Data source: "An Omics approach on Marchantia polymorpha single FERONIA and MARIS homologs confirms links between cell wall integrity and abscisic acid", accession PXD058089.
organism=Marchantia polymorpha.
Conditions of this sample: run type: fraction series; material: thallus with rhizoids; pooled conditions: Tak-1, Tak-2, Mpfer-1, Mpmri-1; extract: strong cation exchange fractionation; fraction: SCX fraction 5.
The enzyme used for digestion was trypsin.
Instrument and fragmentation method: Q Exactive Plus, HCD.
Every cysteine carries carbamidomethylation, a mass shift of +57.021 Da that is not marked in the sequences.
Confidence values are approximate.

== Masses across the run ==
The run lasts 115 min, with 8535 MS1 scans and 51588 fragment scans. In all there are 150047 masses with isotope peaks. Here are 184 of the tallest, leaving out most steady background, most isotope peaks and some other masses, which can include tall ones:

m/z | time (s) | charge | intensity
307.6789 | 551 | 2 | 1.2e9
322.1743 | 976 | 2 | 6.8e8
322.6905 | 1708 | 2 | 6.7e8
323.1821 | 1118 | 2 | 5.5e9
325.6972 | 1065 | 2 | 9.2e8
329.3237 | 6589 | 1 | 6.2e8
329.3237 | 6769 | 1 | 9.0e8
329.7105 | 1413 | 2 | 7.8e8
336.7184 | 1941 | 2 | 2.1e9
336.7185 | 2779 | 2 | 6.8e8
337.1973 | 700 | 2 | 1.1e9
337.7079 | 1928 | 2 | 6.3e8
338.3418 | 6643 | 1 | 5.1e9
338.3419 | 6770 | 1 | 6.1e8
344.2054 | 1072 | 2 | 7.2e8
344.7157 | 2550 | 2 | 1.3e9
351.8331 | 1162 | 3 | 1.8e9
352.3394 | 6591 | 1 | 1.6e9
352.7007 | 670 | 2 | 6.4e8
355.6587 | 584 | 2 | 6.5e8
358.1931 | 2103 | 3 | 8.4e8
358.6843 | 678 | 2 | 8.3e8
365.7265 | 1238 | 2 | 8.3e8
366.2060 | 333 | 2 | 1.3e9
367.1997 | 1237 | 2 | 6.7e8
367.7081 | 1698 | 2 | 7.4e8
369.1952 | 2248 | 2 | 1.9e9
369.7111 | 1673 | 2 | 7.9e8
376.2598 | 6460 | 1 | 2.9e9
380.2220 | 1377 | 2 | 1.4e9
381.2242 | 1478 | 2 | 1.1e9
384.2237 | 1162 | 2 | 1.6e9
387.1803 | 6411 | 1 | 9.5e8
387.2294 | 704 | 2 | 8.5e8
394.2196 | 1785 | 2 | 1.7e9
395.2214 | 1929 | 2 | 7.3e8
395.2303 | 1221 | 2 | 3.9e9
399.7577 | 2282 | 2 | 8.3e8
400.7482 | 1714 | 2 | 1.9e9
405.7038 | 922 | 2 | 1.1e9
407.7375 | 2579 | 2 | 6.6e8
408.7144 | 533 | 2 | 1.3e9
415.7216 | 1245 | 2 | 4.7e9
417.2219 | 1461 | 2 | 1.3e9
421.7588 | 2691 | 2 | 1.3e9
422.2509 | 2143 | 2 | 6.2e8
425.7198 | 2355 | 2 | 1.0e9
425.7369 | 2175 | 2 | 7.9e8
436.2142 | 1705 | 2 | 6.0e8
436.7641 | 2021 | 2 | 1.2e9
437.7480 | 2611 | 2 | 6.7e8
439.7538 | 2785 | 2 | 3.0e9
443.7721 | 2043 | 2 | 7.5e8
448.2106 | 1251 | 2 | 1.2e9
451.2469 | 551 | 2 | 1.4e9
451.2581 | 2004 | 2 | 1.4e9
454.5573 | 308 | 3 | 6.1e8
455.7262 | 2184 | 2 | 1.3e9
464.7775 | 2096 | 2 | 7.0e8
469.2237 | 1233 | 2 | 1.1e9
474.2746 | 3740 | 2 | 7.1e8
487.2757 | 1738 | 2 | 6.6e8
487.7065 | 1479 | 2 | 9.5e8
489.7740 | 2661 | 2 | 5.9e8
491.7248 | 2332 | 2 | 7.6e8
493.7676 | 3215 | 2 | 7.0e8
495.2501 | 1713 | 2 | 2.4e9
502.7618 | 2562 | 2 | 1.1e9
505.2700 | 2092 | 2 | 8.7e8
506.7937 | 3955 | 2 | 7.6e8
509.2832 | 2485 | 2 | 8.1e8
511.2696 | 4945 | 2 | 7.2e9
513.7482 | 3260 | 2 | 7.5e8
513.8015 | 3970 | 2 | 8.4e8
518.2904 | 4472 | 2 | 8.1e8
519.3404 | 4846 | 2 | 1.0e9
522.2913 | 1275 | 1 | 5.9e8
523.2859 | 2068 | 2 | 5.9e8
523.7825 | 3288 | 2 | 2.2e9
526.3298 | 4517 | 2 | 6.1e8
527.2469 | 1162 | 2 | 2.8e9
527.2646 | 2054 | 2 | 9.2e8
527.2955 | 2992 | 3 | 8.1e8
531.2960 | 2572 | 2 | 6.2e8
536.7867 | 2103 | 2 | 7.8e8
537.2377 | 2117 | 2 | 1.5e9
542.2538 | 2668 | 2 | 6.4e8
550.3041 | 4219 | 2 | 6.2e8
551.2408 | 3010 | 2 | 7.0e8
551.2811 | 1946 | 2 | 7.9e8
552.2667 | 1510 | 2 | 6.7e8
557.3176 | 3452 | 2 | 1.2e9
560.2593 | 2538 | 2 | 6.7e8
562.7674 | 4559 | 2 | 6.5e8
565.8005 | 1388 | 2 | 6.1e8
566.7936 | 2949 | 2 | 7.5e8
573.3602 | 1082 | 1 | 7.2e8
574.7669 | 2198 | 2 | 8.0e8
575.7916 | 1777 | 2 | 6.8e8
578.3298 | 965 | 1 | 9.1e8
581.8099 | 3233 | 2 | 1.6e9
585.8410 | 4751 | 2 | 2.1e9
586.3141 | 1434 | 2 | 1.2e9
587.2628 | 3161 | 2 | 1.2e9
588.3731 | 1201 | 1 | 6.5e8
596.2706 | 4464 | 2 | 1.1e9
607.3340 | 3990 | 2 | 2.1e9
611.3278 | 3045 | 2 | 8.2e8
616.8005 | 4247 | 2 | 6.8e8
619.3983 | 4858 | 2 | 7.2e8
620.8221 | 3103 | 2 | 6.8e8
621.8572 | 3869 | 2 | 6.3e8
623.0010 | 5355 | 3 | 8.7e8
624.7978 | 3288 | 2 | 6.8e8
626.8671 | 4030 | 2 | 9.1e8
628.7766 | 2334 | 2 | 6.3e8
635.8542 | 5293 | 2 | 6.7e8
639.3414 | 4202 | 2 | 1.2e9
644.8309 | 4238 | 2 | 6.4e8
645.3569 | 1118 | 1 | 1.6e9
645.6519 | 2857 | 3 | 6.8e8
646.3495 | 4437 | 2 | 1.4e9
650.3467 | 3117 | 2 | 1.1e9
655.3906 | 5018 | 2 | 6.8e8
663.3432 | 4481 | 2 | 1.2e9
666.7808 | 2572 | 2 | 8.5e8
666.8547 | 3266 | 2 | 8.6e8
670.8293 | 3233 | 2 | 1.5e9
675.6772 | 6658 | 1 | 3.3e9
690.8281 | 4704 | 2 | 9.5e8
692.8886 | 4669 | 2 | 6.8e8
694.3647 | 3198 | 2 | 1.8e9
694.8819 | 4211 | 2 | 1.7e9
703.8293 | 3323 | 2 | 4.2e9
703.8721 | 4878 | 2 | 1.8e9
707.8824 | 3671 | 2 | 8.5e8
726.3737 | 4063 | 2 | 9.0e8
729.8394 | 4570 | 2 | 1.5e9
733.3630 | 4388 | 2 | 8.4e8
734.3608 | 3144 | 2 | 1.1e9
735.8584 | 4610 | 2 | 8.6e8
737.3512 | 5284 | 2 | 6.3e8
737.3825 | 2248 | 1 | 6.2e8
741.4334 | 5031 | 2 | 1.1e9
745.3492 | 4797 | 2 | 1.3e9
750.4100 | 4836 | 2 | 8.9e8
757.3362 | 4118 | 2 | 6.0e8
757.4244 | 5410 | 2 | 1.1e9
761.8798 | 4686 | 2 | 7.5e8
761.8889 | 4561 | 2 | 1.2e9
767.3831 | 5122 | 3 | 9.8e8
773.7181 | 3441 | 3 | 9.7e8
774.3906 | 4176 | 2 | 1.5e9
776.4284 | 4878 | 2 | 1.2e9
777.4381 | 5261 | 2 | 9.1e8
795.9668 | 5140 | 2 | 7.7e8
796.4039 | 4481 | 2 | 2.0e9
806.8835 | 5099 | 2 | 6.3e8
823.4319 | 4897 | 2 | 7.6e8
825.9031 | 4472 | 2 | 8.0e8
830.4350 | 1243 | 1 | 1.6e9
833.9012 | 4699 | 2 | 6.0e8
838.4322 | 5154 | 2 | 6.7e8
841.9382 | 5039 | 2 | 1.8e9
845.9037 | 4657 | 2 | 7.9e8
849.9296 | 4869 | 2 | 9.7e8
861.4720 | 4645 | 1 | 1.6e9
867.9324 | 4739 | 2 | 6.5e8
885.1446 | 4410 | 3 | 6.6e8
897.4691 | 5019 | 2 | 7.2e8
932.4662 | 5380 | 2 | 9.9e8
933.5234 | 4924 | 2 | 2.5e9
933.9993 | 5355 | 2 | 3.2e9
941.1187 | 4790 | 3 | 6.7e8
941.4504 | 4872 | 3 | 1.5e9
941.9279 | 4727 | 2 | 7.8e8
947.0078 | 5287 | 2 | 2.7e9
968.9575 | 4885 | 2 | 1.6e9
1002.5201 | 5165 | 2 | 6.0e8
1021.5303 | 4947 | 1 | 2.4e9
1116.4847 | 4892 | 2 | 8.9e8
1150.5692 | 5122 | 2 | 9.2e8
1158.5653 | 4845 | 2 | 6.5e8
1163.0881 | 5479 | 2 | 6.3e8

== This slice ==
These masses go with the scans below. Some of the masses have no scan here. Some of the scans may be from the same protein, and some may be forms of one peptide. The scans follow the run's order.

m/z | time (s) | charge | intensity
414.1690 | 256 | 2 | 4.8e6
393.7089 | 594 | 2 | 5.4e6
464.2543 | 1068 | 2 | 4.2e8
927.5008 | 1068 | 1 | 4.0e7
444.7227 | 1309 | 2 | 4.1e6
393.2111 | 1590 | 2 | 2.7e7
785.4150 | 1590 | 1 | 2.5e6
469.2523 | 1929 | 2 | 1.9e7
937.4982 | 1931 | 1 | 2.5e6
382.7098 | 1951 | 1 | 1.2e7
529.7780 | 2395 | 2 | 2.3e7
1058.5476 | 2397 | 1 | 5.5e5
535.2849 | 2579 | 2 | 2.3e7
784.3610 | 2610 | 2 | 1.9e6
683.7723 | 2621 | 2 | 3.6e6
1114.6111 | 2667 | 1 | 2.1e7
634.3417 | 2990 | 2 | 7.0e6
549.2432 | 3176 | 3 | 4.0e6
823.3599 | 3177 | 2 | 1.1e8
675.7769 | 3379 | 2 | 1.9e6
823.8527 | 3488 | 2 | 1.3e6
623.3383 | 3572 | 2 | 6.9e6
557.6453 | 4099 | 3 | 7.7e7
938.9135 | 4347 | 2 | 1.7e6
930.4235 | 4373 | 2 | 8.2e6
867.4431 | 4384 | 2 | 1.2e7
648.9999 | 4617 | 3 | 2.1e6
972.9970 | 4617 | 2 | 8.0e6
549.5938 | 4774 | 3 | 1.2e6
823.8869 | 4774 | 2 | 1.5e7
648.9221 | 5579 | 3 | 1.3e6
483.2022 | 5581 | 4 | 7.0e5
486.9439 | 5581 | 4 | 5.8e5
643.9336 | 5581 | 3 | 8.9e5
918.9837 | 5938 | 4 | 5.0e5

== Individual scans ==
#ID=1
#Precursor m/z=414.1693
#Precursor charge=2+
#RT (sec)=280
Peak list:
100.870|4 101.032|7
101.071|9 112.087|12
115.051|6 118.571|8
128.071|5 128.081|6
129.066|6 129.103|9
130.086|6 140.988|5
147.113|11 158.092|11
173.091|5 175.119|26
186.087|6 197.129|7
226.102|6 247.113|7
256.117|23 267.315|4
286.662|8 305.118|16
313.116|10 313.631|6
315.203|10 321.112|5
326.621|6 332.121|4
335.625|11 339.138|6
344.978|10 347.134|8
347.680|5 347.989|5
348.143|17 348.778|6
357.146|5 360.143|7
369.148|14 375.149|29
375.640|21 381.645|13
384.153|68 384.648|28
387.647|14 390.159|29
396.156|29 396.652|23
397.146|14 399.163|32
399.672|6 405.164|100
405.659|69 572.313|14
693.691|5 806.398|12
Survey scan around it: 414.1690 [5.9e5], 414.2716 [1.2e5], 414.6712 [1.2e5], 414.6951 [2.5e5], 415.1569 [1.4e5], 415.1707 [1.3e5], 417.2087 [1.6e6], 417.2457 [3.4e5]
Leading candidate: unidentified

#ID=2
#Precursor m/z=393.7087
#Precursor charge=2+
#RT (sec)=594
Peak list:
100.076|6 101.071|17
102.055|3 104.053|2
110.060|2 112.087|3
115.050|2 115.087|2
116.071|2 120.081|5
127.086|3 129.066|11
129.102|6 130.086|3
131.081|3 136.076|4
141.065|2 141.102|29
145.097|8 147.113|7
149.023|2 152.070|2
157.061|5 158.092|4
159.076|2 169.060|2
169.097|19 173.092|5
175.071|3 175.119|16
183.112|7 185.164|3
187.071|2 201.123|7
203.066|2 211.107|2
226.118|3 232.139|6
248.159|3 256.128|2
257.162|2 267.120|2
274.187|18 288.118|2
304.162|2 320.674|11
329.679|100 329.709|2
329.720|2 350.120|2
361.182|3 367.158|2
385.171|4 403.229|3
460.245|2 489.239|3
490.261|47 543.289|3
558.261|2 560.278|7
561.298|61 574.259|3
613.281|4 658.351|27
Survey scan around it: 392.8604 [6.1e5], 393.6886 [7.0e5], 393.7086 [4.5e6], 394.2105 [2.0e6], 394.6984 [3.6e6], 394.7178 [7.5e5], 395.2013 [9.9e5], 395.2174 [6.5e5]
Leading candidate: GAPASEVR - secure, 99%
Annotated peaks:
- a2, 101.071
- immonium E, 102.055
- immonium R-NH3, 112.087
- b2, 129.066
- AS-CO internal, 131.081
- AS-H2O internal, 141.065
- AP-CO internal, 141.102
- y1-NH3, 158.092
- AS internal, 159.076
- AP internal, 169.097
- y1, 175.119
- b3, 226.118
- PAS internal, 256.128
- y2-NH3, 257.162
- y2, 274.187
- ASE internal, 288.118
- y6-H2O++, 320.674
- y6++, 329.679
- PASE internal, 385.171
- y3, 403.229
- y4, 490.261
- y5-H2O, 543.289
- y5, 561.298
- y6, 658.351

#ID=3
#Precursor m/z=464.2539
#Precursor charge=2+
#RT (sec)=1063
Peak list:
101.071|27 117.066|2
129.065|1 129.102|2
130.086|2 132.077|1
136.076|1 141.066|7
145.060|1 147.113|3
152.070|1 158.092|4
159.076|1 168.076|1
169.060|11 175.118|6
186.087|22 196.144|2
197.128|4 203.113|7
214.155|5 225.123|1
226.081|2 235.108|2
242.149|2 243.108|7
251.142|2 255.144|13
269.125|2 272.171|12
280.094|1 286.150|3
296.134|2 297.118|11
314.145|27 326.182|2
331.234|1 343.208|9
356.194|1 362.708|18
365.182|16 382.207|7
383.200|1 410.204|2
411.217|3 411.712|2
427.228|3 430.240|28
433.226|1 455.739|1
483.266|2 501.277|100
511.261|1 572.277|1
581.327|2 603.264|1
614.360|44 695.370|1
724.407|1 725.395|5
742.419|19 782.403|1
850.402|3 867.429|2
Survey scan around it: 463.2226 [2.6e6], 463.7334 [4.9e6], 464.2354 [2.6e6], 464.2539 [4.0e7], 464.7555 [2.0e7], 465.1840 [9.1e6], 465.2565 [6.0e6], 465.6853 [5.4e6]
Leading candidate: ANQIASAPR - secure, 99%
Annotated peaks:
- immonium Q, 101.071
- AS-H2O internal, 141.066
- a2, 158.092
- AS internal, 159.076
- b2-H2O, 168.076
- b2-NH3, 169.060
- y1, 175.118
- b2, 186.087
- QI-CO internal, 214.155
- QI internal, 242.149
- NQ internal, 243.108
- y5++, 251.142
- y2-NH3, 255.144
- y2, 272.171
- a3, 286.150
- b3-H2O, 296.134
- b3-NH3, 297.118
- b3, 314.145
- y3-NH3, 326.182
- y3, 343.208
- NQI internal, 356.194
- y7-H2O++, 362.708
- b4-NH3, 410.204
- b4, 427.228
- y4, 430.240
- p-NH3++, 455.739
- y5-H2O, 483.266
- y5, 501.277
- y6, 614.360
- y7-H2O, 724.407
- y7-NH3, 725.395
- y7, 742.419

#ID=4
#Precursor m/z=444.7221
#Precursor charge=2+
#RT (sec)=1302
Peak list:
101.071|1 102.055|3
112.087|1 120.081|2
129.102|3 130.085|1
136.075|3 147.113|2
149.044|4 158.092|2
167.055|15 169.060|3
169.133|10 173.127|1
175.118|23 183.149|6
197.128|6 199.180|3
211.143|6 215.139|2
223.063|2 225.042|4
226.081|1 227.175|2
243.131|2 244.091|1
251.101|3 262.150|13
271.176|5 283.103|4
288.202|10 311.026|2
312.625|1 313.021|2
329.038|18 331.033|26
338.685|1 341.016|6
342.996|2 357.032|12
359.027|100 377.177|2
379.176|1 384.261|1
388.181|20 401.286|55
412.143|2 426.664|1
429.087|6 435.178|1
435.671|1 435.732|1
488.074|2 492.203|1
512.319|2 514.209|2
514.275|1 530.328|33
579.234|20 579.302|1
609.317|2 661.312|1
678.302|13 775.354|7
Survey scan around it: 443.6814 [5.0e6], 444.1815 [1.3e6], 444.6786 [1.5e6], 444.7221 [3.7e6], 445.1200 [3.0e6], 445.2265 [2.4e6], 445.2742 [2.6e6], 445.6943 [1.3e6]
Leading candidate: LPVSDDSR - probable, 90%
Annotated peaks:
- immonium R-NH3, 112.087
- y1-NH3, 158.092
- y1, 175.118
- a2, 183.149
- b2, 211.143
- y2, 262.150
- y3, 377.177
- y7-H2O++, 379.176
- y7++, 388.181
- y4, 492.203
- PVSDD internal, 514.209
- y5, 579.234
- y6, 678.302
- y7, 775.354

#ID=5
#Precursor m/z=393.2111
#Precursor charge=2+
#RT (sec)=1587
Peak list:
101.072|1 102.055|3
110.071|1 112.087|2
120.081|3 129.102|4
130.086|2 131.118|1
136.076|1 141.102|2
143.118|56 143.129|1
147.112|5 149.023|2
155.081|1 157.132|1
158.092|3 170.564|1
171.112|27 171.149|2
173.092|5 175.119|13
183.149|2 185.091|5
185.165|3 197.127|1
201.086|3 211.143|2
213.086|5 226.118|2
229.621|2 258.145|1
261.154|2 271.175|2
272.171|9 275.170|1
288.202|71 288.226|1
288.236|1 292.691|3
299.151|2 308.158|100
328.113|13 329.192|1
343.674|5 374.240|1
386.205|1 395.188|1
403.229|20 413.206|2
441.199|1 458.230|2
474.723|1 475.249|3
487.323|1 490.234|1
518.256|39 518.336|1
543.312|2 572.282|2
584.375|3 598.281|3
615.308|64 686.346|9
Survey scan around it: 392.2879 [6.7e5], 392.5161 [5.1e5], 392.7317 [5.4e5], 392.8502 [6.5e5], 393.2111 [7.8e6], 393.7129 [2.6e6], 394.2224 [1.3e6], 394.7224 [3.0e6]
Leading candidate: VAPDDLR - probable, 95%
Annotated peaks:
- immonium R-NH3, 112.087
- a2, 143.118
- y1-NH3, 158.092
- b2, 171.112
- y1, 175.119
- PD-CO internal, 185.091
- PD internal, 213.086
- y2-NH3, 271.175
- y2, 288.202
- y5-H2O++, 299.151
- y5++, 308.158
- PDD internal, 328.113
- y6++, 343.674
- y3-NH3, 386.205
- y3, 403.229
- PDDL internal, 441.199
- y4, 518.256
- y5-NH3, 598.281
- y5, 615.308
- y6, 686.346

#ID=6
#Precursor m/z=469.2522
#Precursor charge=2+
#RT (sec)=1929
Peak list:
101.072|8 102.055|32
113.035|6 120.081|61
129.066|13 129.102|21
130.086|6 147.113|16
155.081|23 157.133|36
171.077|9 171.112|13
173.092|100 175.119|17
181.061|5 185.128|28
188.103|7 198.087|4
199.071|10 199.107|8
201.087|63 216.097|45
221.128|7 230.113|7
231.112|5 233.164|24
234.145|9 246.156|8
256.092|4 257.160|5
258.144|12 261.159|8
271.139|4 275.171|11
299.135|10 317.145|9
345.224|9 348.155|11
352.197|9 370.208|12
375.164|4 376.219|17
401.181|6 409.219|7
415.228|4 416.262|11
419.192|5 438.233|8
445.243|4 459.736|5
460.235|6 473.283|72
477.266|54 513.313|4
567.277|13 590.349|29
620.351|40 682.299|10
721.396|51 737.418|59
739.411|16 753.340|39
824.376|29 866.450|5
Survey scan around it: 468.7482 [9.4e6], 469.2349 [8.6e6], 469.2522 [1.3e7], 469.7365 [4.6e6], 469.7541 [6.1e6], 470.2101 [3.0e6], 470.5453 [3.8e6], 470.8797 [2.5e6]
Leading candidate: AEFITTQK - secure, 99%
Annotated peaks:
- immonium Q, 101.072
- immonium E, 102.055
- immonium F, 120.081
- y1-H2O, 129.102
- y1-NH3, 130.086
- y1, 147.113
- a2, 173.092
- b2, 201.087
- y2-H2O, 257.160
- y2-NH3, 258.144
- y2, 275.171
- b3, 348.155
- y3, 376.219
- y4-NH3, 460.235
- y4, 477.266
- y5, 590.349
- y6, 737.418

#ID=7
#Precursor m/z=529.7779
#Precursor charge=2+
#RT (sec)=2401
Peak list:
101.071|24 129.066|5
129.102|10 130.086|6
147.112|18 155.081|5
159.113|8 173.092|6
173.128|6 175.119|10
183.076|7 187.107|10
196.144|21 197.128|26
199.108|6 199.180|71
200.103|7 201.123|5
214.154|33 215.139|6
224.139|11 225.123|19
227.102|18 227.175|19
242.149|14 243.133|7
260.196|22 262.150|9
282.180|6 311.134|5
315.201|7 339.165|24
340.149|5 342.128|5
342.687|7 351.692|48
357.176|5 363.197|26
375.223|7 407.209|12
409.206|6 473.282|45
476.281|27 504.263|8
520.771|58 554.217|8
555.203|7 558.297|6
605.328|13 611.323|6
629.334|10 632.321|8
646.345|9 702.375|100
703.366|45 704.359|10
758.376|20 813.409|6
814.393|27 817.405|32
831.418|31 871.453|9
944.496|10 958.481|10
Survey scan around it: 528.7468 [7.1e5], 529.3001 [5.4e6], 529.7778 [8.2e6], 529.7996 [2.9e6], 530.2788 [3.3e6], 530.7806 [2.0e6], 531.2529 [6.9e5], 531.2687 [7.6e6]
Leading candidate: QLDPEITSR - secure, 99%
Annotated peaks:
- a1, 101.071
- y1, 175.119
- IT-H2O internal, 197.128
- PE-CO internal, 199.108
- a2, 214.154
- IT internal, 215.139
- b2-H2O, 224.139
- b2-NH3, 225.123
- PE internal, 227.102
- b2, 242.149
- EI internal, 243.133
- y2, 262.150
- b3-H2O, 339.165
- b3-NH3, 340.149
- DPE internal, 342.128
- y6-H2O++, 342.687
- y6++, 351.692
- b3, 357.176
- y3, 363.197
- y7++, 409.206
- y4, 476.281
- p-H2O++, 520.771
- y5, 605.328
- y6, 702.375
- y7, 817.405

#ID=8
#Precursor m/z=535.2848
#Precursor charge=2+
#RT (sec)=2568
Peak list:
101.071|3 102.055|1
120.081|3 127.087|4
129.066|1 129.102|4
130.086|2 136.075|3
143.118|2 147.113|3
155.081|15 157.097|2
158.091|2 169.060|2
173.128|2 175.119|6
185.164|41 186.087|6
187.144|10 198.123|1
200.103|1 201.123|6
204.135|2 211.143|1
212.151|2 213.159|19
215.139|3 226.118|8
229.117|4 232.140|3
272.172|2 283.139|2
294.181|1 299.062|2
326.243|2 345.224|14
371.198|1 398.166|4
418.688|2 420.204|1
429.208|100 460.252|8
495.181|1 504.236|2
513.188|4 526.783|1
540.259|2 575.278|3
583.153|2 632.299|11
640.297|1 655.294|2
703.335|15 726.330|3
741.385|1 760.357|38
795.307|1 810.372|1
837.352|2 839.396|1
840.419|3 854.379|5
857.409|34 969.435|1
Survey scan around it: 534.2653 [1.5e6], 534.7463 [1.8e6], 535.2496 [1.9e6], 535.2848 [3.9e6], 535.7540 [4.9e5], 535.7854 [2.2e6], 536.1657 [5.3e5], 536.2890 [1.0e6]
Leading candidate: VIPGAGDDIGR - secure, 99%
Annotated peaks:
- GA-CO internal, 101.071
- PG-CO internal, 127.087
- GA internal, 129.066
- PG internal, 155.081
- y1-NH3, 158.091
- y1, 175.119
- a2, 185.164
- GAG internal, 186.087
- DI-CO internal, 201.123
- IP internal, 211.143
- b2, 213.159
- PGA internal, 226.118
- DI internal, 229.117
- y2, 232.140
- PGAG internal, 283.139
- y3, 345.224
- PGAGD internal, 398.166
- y9-H2O++, 420.204
- y9++, 429.208
- y4, 460.252
- y5, 575.278
- y6, 632.299
- y7, 703.335
- y8, 760.357
- y9-H2O, 839.396
- y9, 857.409

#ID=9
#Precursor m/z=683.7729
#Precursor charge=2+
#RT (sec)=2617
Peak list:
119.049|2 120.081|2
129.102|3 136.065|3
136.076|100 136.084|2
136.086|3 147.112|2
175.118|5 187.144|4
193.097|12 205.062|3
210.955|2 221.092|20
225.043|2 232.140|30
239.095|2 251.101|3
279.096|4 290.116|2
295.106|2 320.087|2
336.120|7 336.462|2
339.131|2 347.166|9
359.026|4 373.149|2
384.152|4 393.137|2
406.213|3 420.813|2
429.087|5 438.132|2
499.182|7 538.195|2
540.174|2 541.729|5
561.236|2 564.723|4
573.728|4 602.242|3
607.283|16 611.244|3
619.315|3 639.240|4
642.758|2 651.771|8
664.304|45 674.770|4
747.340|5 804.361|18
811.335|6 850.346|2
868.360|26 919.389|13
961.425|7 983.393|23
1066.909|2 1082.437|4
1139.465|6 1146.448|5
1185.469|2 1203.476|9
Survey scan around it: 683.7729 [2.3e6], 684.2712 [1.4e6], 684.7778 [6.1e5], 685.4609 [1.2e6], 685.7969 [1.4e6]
Leading candidate: YGYDGM[Oxidation]GPYDGR - secure, 99%
Annotated peaks:
- immonium Y, 136.076
- y1, 175.118
- a2, 193.097
- GM[Oxidation] internal, 205.062
- b2, 221.092
- y2, 232.140
- YD-CO internal, 251.101
- YD internal, 279.096
- GYD internal, 336.120
- y3, 347.166
- b3, 384.152
- GYDG internal, 393.137
- b4, 499.182
- b5-H2O, 538.195
- y10-CH4SO++, 541.729
- y10-H2O++, 564.723
- y10++, 573.728
- y11++, 602.242
- y5, 607.283
- b6-CH4SO, 639.240
- p-CH4SO++, 651.771
- y6, 664.304
- p-H2O++, 674.770
- y7-CH4SO, 747.340
- y8-CH4SO, 804.361
- y7, 811.335
- y8-H2O, 850.346
- y8, 868.360
- y9-CH4SO, 919.389
- y9, 983.393
- y10, 1146.448
- y11-H2O, 1185.469
- y11, 1203.476

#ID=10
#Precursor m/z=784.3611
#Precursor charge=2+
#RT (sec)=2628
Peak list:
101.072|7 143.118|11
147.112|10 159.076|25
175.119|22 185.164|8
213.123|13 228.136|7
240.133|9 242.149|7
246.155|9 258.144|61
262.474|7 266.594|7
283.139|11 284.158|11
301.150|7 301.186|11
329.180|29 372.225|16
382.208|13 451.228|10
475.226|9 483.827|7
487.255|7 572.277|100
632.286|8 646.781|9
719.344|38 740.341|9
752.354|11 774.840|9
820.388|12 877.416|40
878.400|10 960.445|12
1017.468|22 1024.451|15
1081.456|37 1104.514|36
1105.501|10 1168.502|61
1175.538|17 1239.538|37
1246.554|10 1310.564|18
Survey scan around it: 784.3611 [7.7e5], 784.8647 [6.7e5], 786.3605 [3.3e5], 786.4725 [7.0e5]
Leading candidate: TGVAASGM[Oxidation]GTFPGGADR - secure, 99%
Annotated peaks:
- b2, 159.076
- y1, 175.119
- GVA internal, 228.136
- b3-H2O, 240.133
- VAA internal, 242.149
- b3, 258.144
- PGGA internal, 283.139
- a4, 301.186
- b4, 329.180
- b5-H2O, 382.208
- y5, 475.226
- b6, 487.255
- y6, 572.277
- y14-H2O++, 646.781
- y7, 719.344
- y8, 820.388
- y9, 877.416
- y10-CH4SO, 960.445
- y11-CH4SO, 1017.468
- y10, 1024.451
- y11, 1081.456
- y12, 1168.502
- y13-CH4SO, 1175.538
- y13, 1239.538
- y14, 1310.564

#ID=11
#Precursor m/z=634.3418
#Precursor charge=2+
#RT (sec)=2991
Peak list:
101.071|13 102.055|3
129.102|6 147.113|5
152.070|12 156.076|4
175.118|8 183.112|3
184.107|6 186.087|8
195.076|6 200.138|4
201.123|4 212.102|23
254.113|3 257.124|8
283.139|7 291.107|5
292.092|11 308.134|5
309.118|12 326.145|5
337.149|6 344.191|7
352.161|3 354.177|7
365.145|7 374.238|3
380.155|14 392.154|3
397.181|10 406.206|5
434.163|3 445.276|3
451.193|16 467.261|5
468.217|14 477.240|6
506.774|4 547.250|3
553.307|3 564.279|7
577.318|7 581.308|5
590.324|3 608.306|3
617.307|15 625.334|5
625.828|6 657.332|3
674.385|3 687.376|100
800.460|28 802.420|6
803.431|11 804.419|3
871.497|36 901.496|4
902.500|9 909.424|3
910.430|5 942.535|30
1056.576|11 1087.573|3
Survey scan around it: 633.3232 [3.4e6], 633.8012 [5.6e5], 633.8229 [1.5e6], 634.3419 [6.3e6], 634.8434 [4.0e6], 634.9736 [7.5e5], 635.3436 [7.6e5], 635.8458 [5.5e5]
Leading candidate: NPNAALPLAGSSR - secure, 99%
Annotated peaks:
- y1, 175.118
- a2, 184.107
- NA internal, 186.087
- b2-NH3, 195.076
- b2, 212.102
- NAA internal, 257.124
- PNA internal, 283.139
- b3-H2O, 308.134
- b3-NH3, 309.118
- b3, 326.145
- y7++, 344.191
- PNAA internal, 354.177
- b4-NH3, 380.155
- b4, 397.181
- y4, 406.206
- b5-NH3, 451.193
- PNAAL internal, 467.261
- b5, 468.217
- y5, 477.240
- a6, 553.307
- b6-NH3, 564.279
- y12++, 577.318
- b6, 581.308
- y6, 590.324
- p-H2O++, 625.334
- p-NH3++, 625.828
- y7, 687.376
- y8, 800.460
- y9, 871.497
- y10, 942.535
- y11, 1056.576

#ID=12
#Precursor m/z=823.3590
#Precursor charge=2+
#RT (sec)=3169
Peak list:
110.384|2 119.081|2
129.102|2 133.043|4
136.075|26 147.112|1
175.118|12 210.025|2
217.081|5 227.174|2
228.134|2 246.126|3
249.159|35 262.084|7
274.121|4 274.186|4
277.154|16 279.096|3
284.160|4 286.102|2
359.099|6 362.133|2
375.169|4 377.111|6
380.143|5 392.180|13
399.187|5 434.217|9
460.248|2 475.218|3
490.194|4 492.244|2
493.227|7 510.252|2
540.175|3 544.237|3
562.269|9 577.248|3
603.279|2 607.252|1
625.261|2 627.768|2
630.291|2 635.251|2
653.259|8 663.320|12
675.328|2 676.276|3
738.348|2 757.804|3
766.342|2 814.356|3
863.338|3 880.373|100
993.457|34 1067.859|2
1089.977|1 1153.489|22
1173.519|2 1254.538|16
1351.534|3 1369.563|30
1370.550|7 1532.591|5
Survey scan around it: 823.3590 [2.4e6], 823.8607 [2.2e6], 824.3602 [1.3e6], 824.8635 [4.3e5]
Leading candidate: IYDTCIGCTQCVR - secure, 99%
Annotated peaks:
- immonium C(cam), 133.043
- immonium Y, 136.075
- y1, 175.118
- DT internal, 217.081
- CI-CO internal, 246.126
- a2, 249.159
- TC internal, 262.084
- CI internal, 274.121
- y2, 274.186
- b2, 277.154
- YD internal, 279.096
- DTC-H2O internal, 359.099
- YDT-H2O internal, 362.133
- TCI internal, 375.169
- DTC internal, 377.111
- YDT internal, 380.143
- b3, 392.180
- y3, 434.217
- b4-H2O, 475.218
- DTCI internal, 490.194
- b4, 493.227
- YDTC internal, 540.175
- y4, 562.269
- y9++, 577.248
- a5, 625.261
- y10++, 627.768
- b5-H2O, 635.251
- b5, 653.259
- y5, 663.320
- y11-H2O++, 676.276
- a6, 738.348
- y12-H2O++, 757.804
- b6, 766.342
- p-H2O++, 814.356
- y7, 880.373
- y8, 993.457
- y9, 1153.489
- y10, 1254.538
- y11, 1369.563

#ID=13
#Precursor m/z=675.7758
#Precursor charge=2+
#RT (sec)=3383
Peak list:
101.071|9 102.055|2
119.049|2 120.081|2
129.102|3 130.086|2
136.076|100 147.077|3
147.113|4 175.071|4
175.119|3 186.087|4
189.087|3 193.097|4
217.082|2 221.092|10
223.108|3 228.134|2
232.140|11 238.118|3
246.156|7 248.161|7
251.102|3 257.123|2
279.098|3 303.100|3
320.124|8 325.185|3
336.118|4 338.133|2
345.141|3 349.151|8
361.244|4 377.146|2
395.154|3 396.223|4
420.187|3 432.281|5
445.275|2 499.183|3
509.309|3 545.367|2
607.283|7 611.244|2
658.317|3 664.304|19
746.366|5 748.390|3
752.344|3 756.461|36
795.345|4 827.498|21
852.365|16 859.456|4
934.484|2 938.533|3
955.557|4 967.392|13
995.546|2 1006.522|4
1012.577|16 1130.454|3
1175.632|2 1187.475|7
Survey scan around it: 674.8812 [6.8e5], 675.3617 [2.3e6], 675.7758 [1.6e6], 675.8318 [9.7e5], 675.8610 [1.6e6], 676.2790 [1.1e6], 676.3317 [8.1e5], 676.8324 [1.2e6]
Compared with scan 9, the neutral mass is about 15.99 Da lighter. Shared peaks include that scan's b2, b4, y1, y2, y5 and y6. Shifted by that mass: scan 9's y7 to 795.345, y8 to 852.365, y9 to 967.392, y10 to 1130.454, y11 to 1187.475.
Leading candidate: YGYDGMGPYDGR - secure, 99%
Annotated peaks:
- immonium Y, 136.076
- y1, 175.119
- a2, 193.097
- b2, 221.092
- y2, 232.140
- YD-CO internal, 251.102
- YD internal, 279.098
- GYD internal, 336.118
- b4, 499.183
- y5, 607.283
- y6, 664.304
- y7, 795.345
- y8, 852.365
- y9, 967.392
- y10, 1130.454
- y11, 1187.475
Probable co-eluting peptide: SSYGQAPNLALTK, 2+, precursor 675.36. Ions: y1 147.113, b2 175.071, y2 248.161, b3 338.133, y3 361.244, b4 395.154, y4 432.281, y5 545.367, y7 756.461, y8 827.498, y9 955.557, y10 1012.577

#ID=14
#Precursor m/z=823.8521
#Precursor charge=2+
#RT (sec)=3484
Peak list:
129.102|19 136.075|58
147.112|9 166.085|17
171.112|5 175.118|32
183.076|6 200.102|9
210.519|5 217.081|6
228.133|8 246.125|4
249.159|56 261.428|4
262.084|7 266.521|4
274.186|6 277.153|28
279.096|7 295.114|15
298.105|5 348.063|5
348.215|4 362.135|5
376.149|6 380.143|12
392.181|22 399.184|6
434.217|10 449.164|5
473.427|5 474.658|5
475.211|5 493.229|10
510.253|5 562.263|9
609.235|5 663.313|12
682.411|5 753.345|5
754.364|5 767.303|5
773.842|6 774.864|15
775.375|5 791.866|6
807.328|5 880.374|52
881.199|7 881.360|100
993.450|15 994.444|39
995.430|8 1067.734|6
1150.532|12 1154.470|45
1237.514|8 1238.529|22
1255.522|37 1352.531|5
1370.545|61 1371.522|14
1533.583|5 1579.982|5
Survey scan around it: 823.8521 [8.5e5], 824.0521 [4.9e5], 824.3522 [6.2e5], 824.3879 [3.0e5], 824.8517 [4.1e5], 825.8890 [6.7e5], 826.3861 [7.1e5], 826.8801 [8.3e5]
Relative to scan 12, this peptide measures about 0.99 Da heavier. Shared peaks include scan 12's b2, b3, b4, y1, y2 and y3. Shifted by that mass: that scan's y7 to 881.360, y8 to 994.444, y9 to 1154.470, y10 to 1255.522, y11 to 1370.545.
Leading candidate: IYDTCIGCTQ[Deamidated]CVR - uncertain, 60%
Annotated peaks:
- immonium Y, 136.075
- IG internal, 171.112
- y1, 175.118
- DT internal, 217.081
- a2, 249.159
- TC internal, 262.084
- y2, 274.186
- b2, 277.153
- YD internal, 279.096
- YDT-H2O internal, 362.135
- YDT internal, 380.143
- b3, 392.181
- y3, 434.217
- b4, 493.229
- y12++, 767.303
- y7, 881.360
- y8, 994.444
- y9, 1154.470
- y10-H2O, 1237.514
- y10, 1255.522
- y11-H2O, 1352.531
- y11, 1370.545

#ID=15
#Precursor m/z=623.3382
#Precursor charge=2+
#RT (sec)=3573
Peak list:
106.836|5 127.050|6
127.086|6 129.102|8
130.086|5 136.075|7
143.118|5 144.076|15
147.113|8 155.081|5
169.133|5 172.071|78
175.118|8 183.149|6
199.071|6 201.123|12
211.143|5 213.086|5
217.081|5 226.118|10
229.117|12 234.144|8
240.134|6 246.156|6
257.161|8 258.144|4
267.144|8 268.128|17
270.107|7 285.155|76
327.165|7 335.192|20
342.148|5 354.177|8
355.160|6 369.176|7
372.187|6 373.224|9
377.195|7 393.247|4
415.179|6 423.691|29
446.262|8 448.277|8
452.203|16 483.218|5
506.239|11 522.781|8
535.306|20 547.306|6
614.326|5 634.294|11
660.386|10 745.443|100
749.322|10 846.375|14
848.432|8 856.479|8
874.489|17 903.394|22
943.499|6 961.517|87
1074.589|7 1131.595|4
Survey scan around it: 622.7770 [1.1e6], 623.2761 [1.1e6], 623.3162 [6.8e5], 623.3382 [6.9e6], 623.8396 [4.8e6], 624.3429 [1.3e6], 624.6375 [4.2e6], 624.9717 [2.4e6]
Leading candidate: NGLSEPISITSK - secure, 99%
Annotated peaks:
- y1-H2O, 129.102
- y1-NH3, 130.086
- a2, 144.076
- y1, 147.113
- b2, 172.071
- PI-CO internal, 183.149
- SE-H2O internal, 199.071
- LS internal, 201.123
- PI internal, 211.143
- SE internal, 217.081
- y2, 234.144
- GLS-H2O internal, 240.134
- a3, 257.161
- GLS internal, 258.144
- b3-H2O, 267.144
- b3-NH3, 268.128
- b3, 285.155
- y3, 335.192
- b4-H2O, 354.177
- b4-NH3, 355.160
- b4, 372.187
- y7++, 373.224
- y4, 448.277
- b5-H2O, 483.218
- y5, 535.306
- p-H2O++, 614.326
- y7, 745.443
- y8-H2O, 856.479
- y8, 874.489
- y9-H2O, 943.499
- y9, 961.517

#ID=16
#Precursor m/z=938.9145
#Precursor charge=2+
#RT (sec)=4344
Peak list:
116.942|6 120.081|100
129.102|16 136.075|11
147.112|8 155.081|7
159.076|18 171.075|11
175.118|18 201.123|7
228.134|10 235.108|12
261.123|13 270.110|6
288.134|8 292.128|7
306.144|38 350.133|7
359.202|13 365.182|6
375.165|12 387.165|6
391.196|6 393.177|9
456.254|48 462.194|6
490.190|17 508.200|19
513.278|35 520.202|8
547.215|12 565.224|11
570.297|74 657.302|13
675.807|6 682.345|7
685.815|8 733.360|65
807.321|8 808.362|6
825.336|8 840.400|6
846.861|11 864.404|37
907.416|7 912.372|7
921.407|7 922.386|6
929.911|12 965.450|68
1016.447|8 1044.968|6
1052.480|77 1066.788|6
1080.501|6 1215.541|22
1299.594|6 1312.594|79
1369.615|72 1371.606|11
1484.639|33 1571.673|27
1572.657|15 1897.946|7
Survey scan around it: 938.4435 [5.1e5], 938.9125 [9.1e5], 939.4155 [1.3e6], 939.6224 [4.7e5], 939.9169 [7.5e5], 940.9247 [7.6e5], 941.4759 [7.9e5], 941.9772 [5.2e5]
Leading candidate: TGFSDGPYSTMYGGPPSR - secure, 99%
Annotated peaks:
- immonium F, 120.081
- immonium Y, 136.075
- GP internal, 155.081
- b2, 159.076
- y1, 175.118
- FS internal, 235.108
- PY internal, 261.123
- DGP internal, 270.110
- b3-H2O, 288.134
- GFS internal, 292.128
- b3, 306.144
- FSD internal, 350.133
- y3, 359.202
- a4, 365.182
- b4-H2O, 375.165
- b4, 393.177
- y4, 456.254
- b5-H2O, 490.190
- b5, 508.200
- y5, 513.278
- b6-H2O, 547.215
- b6, 565.224
- y6, 570.297
- y7, 733.360
- b8-H2O, 807.321
- b8, 825.336
- y8, 864.404
- b9, 912.372
- p-H2O++, 929.911
- y9, 965.450
- y10, 1052.480
- y11, 1215.541
- y12, 1312.594
- y13, 1369.615
- y14, 1484.639
- y15, 1571.673

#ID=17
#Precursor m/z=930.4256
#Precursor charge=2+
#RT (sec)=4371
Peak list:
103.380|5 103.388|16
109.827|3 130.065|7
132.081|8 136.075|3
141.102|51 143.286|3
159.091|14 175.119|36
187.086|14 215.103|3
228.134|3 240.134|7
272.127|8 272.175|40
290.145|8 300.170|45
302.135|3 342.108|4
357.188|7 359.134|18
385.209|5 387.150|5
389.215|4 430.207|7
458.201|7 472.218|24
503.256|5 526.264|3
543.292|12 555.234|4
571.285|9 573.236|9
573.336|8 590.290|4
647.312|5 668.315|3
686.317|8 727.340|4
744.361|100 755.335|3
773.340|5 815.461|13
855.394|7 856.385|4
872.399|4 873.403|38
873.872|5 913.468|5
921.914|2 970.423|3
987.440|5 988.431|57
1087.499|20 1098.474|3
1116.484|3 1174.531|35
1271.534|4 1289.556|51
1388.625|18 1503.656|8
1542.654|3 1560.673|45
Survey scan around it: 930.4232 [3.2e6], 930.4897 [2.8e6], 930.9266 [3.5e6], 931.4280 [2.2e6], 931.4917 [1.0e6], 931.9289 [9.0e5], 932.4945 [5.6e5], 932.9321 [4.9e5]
Leading candidate: LWGDVDSVDEPGSNVDR - secure, 99%
Annotated peaks:
- immonium W, 159.091
- y1, 175.119
- DV internal, 215.103
- a2, 272.175
- y2, 290.145
- b2, 300.170
- VDS internal, 302.135
- b3, 357.188
- WGD internal, 359.134
- GDVD internal, 387.150
- y3, 389.215
- WGDV internal, 458.201
- b4, 472.218
- y4, 503.256
- a5, 543.292
- b5, 571.285
- y5, 590.290
- y6, 647.312
- b6, 686.317
- y7-NH3, 727.340
- y7, 744.361
- b7-H2O, 755.335
- b7, 773.340
- y8-H2O, 855.394
- y8-NH3, 856.385
- y8, 873.403
- y16++, 873.872
- p-NH3++, 921.914
- y9-H2O, 970.423
- b9, 987.440
- y9, 988.431
- y10, 1087.499
- b10-H2O, 1098.474
- b10, 1116.484
- y11, 1174.531
- y12, 1289.556
- y13, 1388.625
- y14, 1503.656
- y15-H2O, 1542.654
- y15, 1560.673

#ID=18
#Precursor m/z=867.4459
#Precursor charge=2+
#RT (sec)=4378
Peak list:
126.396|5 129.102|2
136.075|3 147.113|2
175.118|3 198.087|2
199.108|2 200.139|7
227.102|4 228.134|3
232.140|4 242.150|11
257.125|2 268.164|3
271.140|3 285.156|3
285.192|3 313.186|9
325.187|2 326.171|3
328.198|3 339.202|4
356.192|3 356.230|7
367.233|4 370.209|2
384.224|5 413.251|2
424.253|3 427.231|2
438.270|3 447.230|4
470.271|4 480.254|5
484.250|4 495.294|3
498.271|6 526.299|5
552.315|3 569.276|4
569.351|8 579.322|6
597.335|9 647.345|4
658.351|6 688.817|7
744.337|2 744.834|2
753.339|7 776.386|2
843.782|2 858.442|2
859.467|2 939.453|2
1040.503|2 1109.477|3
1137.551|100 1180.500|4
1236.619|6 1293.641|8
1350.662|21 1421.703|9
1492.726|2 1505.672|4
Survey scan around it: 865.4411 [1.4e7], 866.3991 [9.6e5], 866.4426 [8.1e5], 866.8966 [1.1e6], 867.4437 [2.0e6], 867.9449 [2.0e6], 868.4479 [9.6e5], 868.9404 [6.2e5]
Leading candidate: AGLAAGGVPTYESLGGTGR - secure, 99%
Annotated peaks:
- immonium Y, 136.075
- y1, 175.118
- PT internal, 199.108
- LGG internal, 228.134
- y2, 232.140
- b3, 242.150
- AAGG internal, 257.125
- AGGV internal, 285.156
- a4, 285.192
- b4, 313.186
- a5, 356.230
- b5, 384.224
- y5, 447.230
- a7, 470.271
- b7-H2O, 480.254
- b7, 498.271
- y11++, 569.276
- b8-H2O, 579.322
- b8, 597.335
- y7, 647.345
- y8, 776.386
- p-H2O++, 858.442
- y9, 939.453
- y10, 1040.503
- y11, 1137.551
- y12, 1236.619
- y13, 1293.641
- y14, 1350.662
- y15, 1421.703
- y16, 1492.726

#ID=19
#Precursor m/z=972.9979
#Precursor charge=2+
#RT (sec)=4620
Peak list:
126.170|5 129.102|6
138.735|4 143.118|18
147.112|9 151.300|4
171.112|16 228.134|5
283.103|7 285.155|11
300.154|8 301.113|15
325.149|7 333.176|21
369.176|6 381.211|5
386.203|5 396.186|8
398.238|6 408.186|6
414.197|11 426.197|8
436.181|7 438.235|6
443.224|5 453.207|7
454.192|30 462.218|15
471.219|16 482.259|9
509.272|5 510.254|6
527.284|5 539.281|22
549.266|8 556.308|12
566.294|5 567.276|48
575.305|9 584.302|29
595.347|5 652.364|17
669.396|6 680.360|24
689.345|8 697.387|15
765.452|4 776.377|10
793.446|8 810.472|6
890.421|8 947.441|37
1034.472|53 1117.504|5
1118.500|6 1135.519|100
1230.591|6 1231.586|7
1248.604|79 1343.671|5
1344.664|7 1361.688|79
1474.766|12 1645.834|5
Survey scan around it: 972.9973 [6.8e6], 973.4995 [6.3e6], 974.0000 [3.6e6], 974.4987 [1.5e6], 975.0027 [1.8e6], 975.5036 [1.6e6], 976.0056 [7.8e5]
Leading candidate: GIEGNILLTSGNSNLEGEK - secure, 99%
Annotated peaks:
- y1-H2O, 129.102
- a2, 143.118
- y1, 147.112
- b2, 171.112
- NI internal, 228.134
- EGN-H2O internal, 283.103
- GNI internal, 285.155
- b3, 300.154
- EGN internal, 301.113
- y3, 333.176
- GNIL internal, 398.238
- IEGN internal, 414.197
- a5, 443.224
- b5-H2O, 453.207
- b5-NH3, 454.192
- y4, 462.218
- b5, 471.219
- a6, 556.308
- b6-H2O, 566.294
- b6-NH3, 567.276
- y5, 575.305
- b6, 584.302
- b7-NH3, 680.360
- y6, 689.345
- b7, 697.387
- y7, 776.377
- b8-NH3, 793.446
- b8, 810.472
- y8, 890.421
- y9, 947.441
- y10, 1034.472
- y11-H2O, 1117.504
- y11-NH3, 1118.500
- y11, 1135.519
- y12-H2O, 1230.591
- y12-NH3, 1231.586
- y12, 1248.604
- y13-H2O, 1343.671
- y13-NH3, 1344.664
- y13, 1361.688
- y14, 1474.766
- y16, 1645.834

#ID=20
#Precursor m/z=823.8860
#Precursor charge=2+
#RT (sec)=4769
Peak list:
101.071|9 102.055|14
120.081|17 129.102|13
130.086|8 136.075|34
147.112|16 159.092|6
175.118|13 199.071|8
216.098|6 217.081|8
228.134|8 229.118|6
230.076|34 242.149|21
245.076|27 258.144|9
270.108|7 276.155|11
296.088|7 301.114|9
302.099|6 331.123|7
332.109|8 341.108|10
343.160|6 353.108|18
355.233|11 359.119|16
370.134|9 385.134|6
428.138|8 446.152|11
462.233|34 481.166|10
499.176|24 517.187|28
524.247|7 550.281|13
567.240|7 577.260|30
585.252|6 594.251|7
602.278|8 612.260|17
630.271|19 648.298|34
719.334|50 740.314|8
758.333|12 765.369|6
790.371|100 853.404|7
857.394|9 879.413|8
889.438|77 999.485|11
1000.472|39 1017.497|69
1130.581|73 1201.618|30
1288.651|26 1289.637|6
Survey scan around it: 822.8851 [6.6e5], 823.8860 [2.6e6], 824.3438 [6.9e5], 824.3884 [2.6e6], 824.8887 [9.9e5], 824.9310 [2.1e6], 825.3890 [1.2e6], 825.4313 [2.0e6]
Leading candidate: GGDESALQVAAADWEK - secure, 99%
Annotated peaks:
- immonium Q, 101.071
- immonium E, 102.055
- y1-H2O, 129.102
- y1-NH3, 130.086
- y1, 147.112
- immonium W, 159.092
- ES-H2O internal, 199.071
- ES internal, 217.081
- QV internal, 228.134
- b3, 230.076
- LQ internal, 242.149
- DE internal, 245.076
- y2-H2O, 258.144
- y2, 276.155
- GDE internal, 302.099
- a4, 331.123
- DES internal, 332.109
- b4-H2O, 341.108
- b4, 359.119
- b5-H2O, 428.138
- b5, 446.152
- y3, 462.233
- b6-H2O, 499.176
- b6, 517.187
- y4, 577.260
- a7, 602.278
- b7-H2O, 612.260
- b7, 630.271
- y5, 648.298
- y6, 719.334
- b8-H2O, 740.314
- b8, 758.333
- y7, 790.371
- b9, 857.394
- y8, 889.438
- y9-NH3, 1000.472
- y9, 1017.497
- y10, 1130.581
- y11, 1201.618
- y12, 1288.651

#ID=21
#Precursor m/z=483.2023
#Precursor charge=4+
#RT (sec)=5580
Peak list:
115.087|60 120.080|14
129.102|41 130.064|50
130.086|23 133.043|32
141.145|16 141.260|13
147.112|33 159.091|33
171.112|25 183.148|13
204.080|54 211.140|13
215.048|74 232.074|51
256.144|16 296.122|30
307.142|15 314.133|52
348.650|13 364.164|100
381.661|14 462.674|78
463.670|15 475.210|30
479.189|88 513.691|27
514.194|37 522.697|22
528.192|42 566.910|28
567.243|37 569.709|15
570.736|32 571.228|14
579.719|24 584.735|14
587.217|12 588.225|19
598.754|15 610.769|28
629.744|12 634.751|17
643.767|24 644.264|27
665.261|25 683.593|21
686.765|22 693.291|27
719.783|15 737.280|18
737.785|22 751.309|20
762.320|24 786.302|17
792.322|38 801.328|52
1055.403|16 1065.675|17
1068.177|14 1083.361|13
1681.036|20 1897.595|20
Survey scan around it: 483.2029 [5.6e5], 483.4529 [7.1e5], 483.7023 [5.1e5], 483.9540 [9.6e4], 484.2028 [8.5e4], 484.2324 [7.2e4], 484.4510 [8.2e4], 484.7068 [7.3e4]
Leading candidate: ACPTDVLEMIPWDGCK with a calcium ion in place of two protons (+37.947 Da) (unlocalised) - probable, 90%
Annotated peaks:
- y1-H2O, 129.102
- y1-NH3, 130.086
- immonium C(cam), 133.043
- y1, 147.112
- immonium W, 159.091
- a2, 204.080
- b2, 232.074
- PTD-H2O internal, 296.122
- y2, 307.142
- PTD internal, 314.133
- y3, 364.164
- y6++, 381.661
- y4, 479.189
- y9++, 587.217
- y10-H2O++, 634.751
- y10++, 643.767
- b6, 644.264
- y5, 665.261
- y11++, 693.291
- y6, 762.320
- y13-H2O++, 792.322
- y13++, 801.328
- b9, 1055.403

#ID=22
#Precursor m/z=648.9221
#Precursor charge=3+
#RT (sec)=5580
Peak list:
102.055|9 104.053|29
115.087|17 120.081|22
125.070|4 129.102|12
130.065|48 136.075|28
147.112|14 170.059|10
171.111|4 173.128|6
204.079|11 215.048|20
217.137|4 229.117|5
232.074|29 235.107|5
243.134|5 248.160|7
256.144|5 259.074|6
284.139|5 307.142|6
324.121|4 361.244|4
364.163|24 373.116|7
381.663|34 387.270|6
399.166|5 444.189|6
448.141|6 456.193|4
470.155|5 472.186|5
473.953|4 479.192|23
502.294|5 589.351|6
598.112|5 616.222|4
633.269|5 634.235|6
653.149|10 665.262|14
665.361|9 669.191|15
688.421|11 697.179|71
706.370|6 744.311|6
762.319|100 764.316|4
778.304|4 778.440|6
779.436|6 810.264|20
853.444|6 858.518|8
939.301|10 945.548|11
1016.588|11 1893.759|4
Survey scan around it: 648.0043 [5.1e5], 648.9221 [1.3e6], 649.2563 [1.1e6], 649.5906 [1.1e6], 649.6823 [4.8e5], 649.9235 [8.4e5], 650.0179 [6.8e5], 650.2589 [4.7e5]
Relative to scan 21, this peptide measures about 14.96 Da heavier. Recurring here: scan 21's b2, y1, y2, y3, y4, y5, y6 and y6++.
Leading candidate: ACPTDVLEMIPWDGCK and an iron(III) ion in place of three protons (+52.911 Da), position not fixed by the fragments - probable, 90%
Annotated peaks:
- immonium E, 102.055
- immonium M, 104.053
- y1-H2O, 129.102
- y1, 147.112
- a2, 204.079
- b2, 232.074
- LE internal, 243.134
- PW-CO internal, 256.144
- PW internal, 284.139
- y2, 307.142
- y3, 364.163
- y6++, 381.663
- PWD internal, 399.166
- y4, 479.192
- b5, 598.112
- y5, 665.262
- b6, 697.179
- y6-H2O, 744.311
- y6, 762.319
- b7, 810.264
- b8, 939.301

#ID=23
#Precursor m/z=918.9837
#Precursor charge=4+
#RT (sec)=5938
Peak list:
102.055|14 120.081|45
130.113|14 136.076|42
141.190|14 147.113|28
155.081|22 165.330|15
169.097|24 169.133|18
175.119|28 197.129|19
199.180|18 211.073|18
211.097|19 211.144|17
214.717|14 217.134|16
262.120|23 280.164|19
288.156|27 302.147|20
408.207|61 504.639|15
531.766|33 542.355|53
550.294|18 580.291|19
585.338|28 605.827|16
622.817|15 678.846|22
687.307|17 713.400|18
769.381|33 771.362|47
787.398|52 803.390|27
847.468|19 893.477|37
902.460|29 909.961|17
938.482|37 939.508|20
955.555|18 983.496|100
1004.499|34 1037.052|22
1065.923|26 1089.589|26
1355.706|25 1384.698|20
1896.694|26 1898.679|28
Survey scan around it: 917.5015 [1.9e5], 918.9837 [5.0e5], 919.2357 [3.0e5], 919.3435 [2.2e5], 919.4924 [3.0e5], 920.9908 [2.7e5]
Leading candidate: GPPFGSDIPPPPPVLMPVPGAGPLGPFVPAPPEVAM[Oxidation]R with an M+2 precursor - uncertain, 55%
Annotated peaks:
- immonium E, 102.055
- immonium F, 120.081
- b2, 155.081
- y1, 175.119
- y5-H2O++, 302.147
- y7++, 408.207
- PPPPPV internal, 585.338
- b8, 771.362
- y19++, 938.482
- y9, 983.496
- b14, 1355.706

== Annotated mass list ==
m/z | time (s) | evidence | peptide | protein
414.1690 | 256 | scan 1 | unknown | -
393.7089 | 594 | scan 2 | GAPASEVR | J domain-containing protein (A0A176VXB1)
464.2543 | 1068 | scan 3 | ANQIASAPR | psaC
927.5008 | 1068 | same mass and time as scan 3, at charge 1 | ANQIASAPR | psaC
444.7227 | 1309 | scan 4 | LPVSDDSR | Nuclear pore complex protein Nup85 (A0AAF6AP24)
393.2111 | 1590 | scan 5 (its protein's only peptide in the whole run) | VAPDDLR | Lon N-terminal domain-containing protein (A0A176VIN7) (rests on one peptide)
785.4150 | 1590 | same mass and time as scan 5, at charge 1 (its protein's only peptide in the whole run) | VAPDDLR | Lon N-terminal domain-containing protein (A0A176VIN7) (rests on one peptide)
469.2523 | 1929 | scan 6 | AEFITTQK | C2H2-type domain-containing protein (A0A176W536)
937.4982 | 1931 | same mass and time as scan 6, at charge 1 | AEFITTQK | C2H2-type domain-containing protein (A0A176W536)
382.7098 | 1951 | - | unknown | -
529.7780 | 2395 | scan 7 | QLDPEITSR | J domain-containing protein (A0A176VXB1)
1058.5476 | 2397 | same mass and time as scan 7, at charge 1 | QLDPEITSR | J domain-containing protein (A0A176VXB1)
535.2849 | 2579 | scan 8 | VIPGAGDDIGR | C2H2-type domain-containing protein (A0A176W536)
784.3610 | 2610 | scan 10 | TGVAASGM[Oxidation]GTFPGGADR | C2H2-type domain-containing protein (A0A176W536)
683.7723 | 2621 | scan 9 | YGYDGM[Oxidation]GPYDGR | C2H2-type domain-containing protein (A0A176W536)
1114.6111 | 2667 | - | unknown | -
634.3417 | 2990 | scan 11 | NPNAALPLAGSSR | C2H2-type domain-containing protein (A0A176W536)
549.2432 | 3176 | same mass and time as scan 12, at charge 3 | IYDTCIGCTQCVR | psaC
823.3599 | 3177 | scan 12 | IYDTCIGCTQCVR | psaC
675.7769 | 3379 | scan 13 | YGYDGMGPYDGR | C2H2-type domain-containing protein (A0A176W536)
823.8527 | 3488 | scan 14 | IYDTCIGCTQ[Deamidated]CVR (uncertain) | psaC, if the peptide is right
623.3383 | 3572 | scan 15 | NGLSEPISITSK | J domain-containing protein (A0A176VXB1)
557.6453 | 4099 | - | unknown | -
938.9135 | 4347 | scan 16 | TGFSDGPYSTMYGGPPSR | C2H2-type domain-containing protein (A0A176W536)
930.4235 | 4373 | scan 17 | LWGDVDSVDEPGSNVDR | Nuclear pore complex protein Nup85 (A0AAF6AP24)
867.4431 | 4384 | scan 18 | AGLAAGGVPTYESLGGTGR | J domain-containing protein (A0A176VXB1)
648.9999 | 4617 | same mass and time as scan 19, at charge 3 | GIEGNILLTSGNSNLEGEK | C2H2-type domain-containing protein (A0A176W536)
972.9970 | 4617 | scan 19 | GIEGNILLTSGNSNLEGEK | C2H2-type domain-containing protein (A0A176W536)
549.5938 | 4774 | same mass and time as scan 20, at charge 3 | GGDESALQVAAADWEK | C2H2-type domain-containing protein (A0A176W536)
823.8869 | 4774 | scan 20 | GGDESALQVAAADWEK | C2H2-type domain-containing protein (A0A176W536)
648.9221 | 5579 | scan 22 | ACPTDVLEMIPWDGCK plus an iron(III) ion in place of three protons (+52.911 Da), site not determined | psaC
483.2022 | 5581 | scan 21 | ACPTDVLEMIPWDGCK and a calcium ion in place of two protons (+37.947 Da), position not fixed by the fragments | psaC
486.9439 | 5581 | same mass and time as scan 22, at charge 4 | ACPTDVLEMIPWDGCK and an iron(III) ion in place of three protons (+52.911 Da), position not fixed by the fragments | psaC
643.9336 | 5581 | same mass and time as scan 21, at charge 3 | ACPTDVLEMIPWDGCK plus a calcium ion in place of two protons (+37.947 Da), site not determined | psaC
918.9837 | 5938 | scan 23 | GPPFGSDIPPPPPVLMPVPGAGPLGPFVPAPPEVAM[Oxidation]R with an M+2 precursor (uncertain) | C2H2-type domain-containing protein (A0A176W536), if the peptide is right

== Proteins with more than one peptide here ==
- Scans 2, 7, 15 and 18: 4 peptides of J domain-containing protein (AXG93_2931s1550, A0A176VXB1). These scans cover residues 203-210, 250-280 and 296-304 of its 319 residues.
- Scans 3, 12, 21 and 22: 3 peptides of Photosystem I iron-sulfur center (psaC, A0A2Z6DT94). These scans cover residues 7-44 of its 81 residues. Scan 14 may belong here too.
- Scans 4 and 17: 2 peptides of Nuclear pore complex protein Nup85 (Mp_1g11600, A0AAF6AP24). These scans cover residues 501-508 and 695-711 of its 727 residues.
- Scans 6, 8, 9, 10, 11, 13, 16, 19 and 20: 8 peptides of C2H2-type domain-containing protein (AXG93_638s1280, A0A176W536). These scans cover residues 130-140, 317-328, 367-384, 416-423, 550-568, 634-649, 771-787 and 793-805 of its 1017 residues. Scan 23 may belong here too.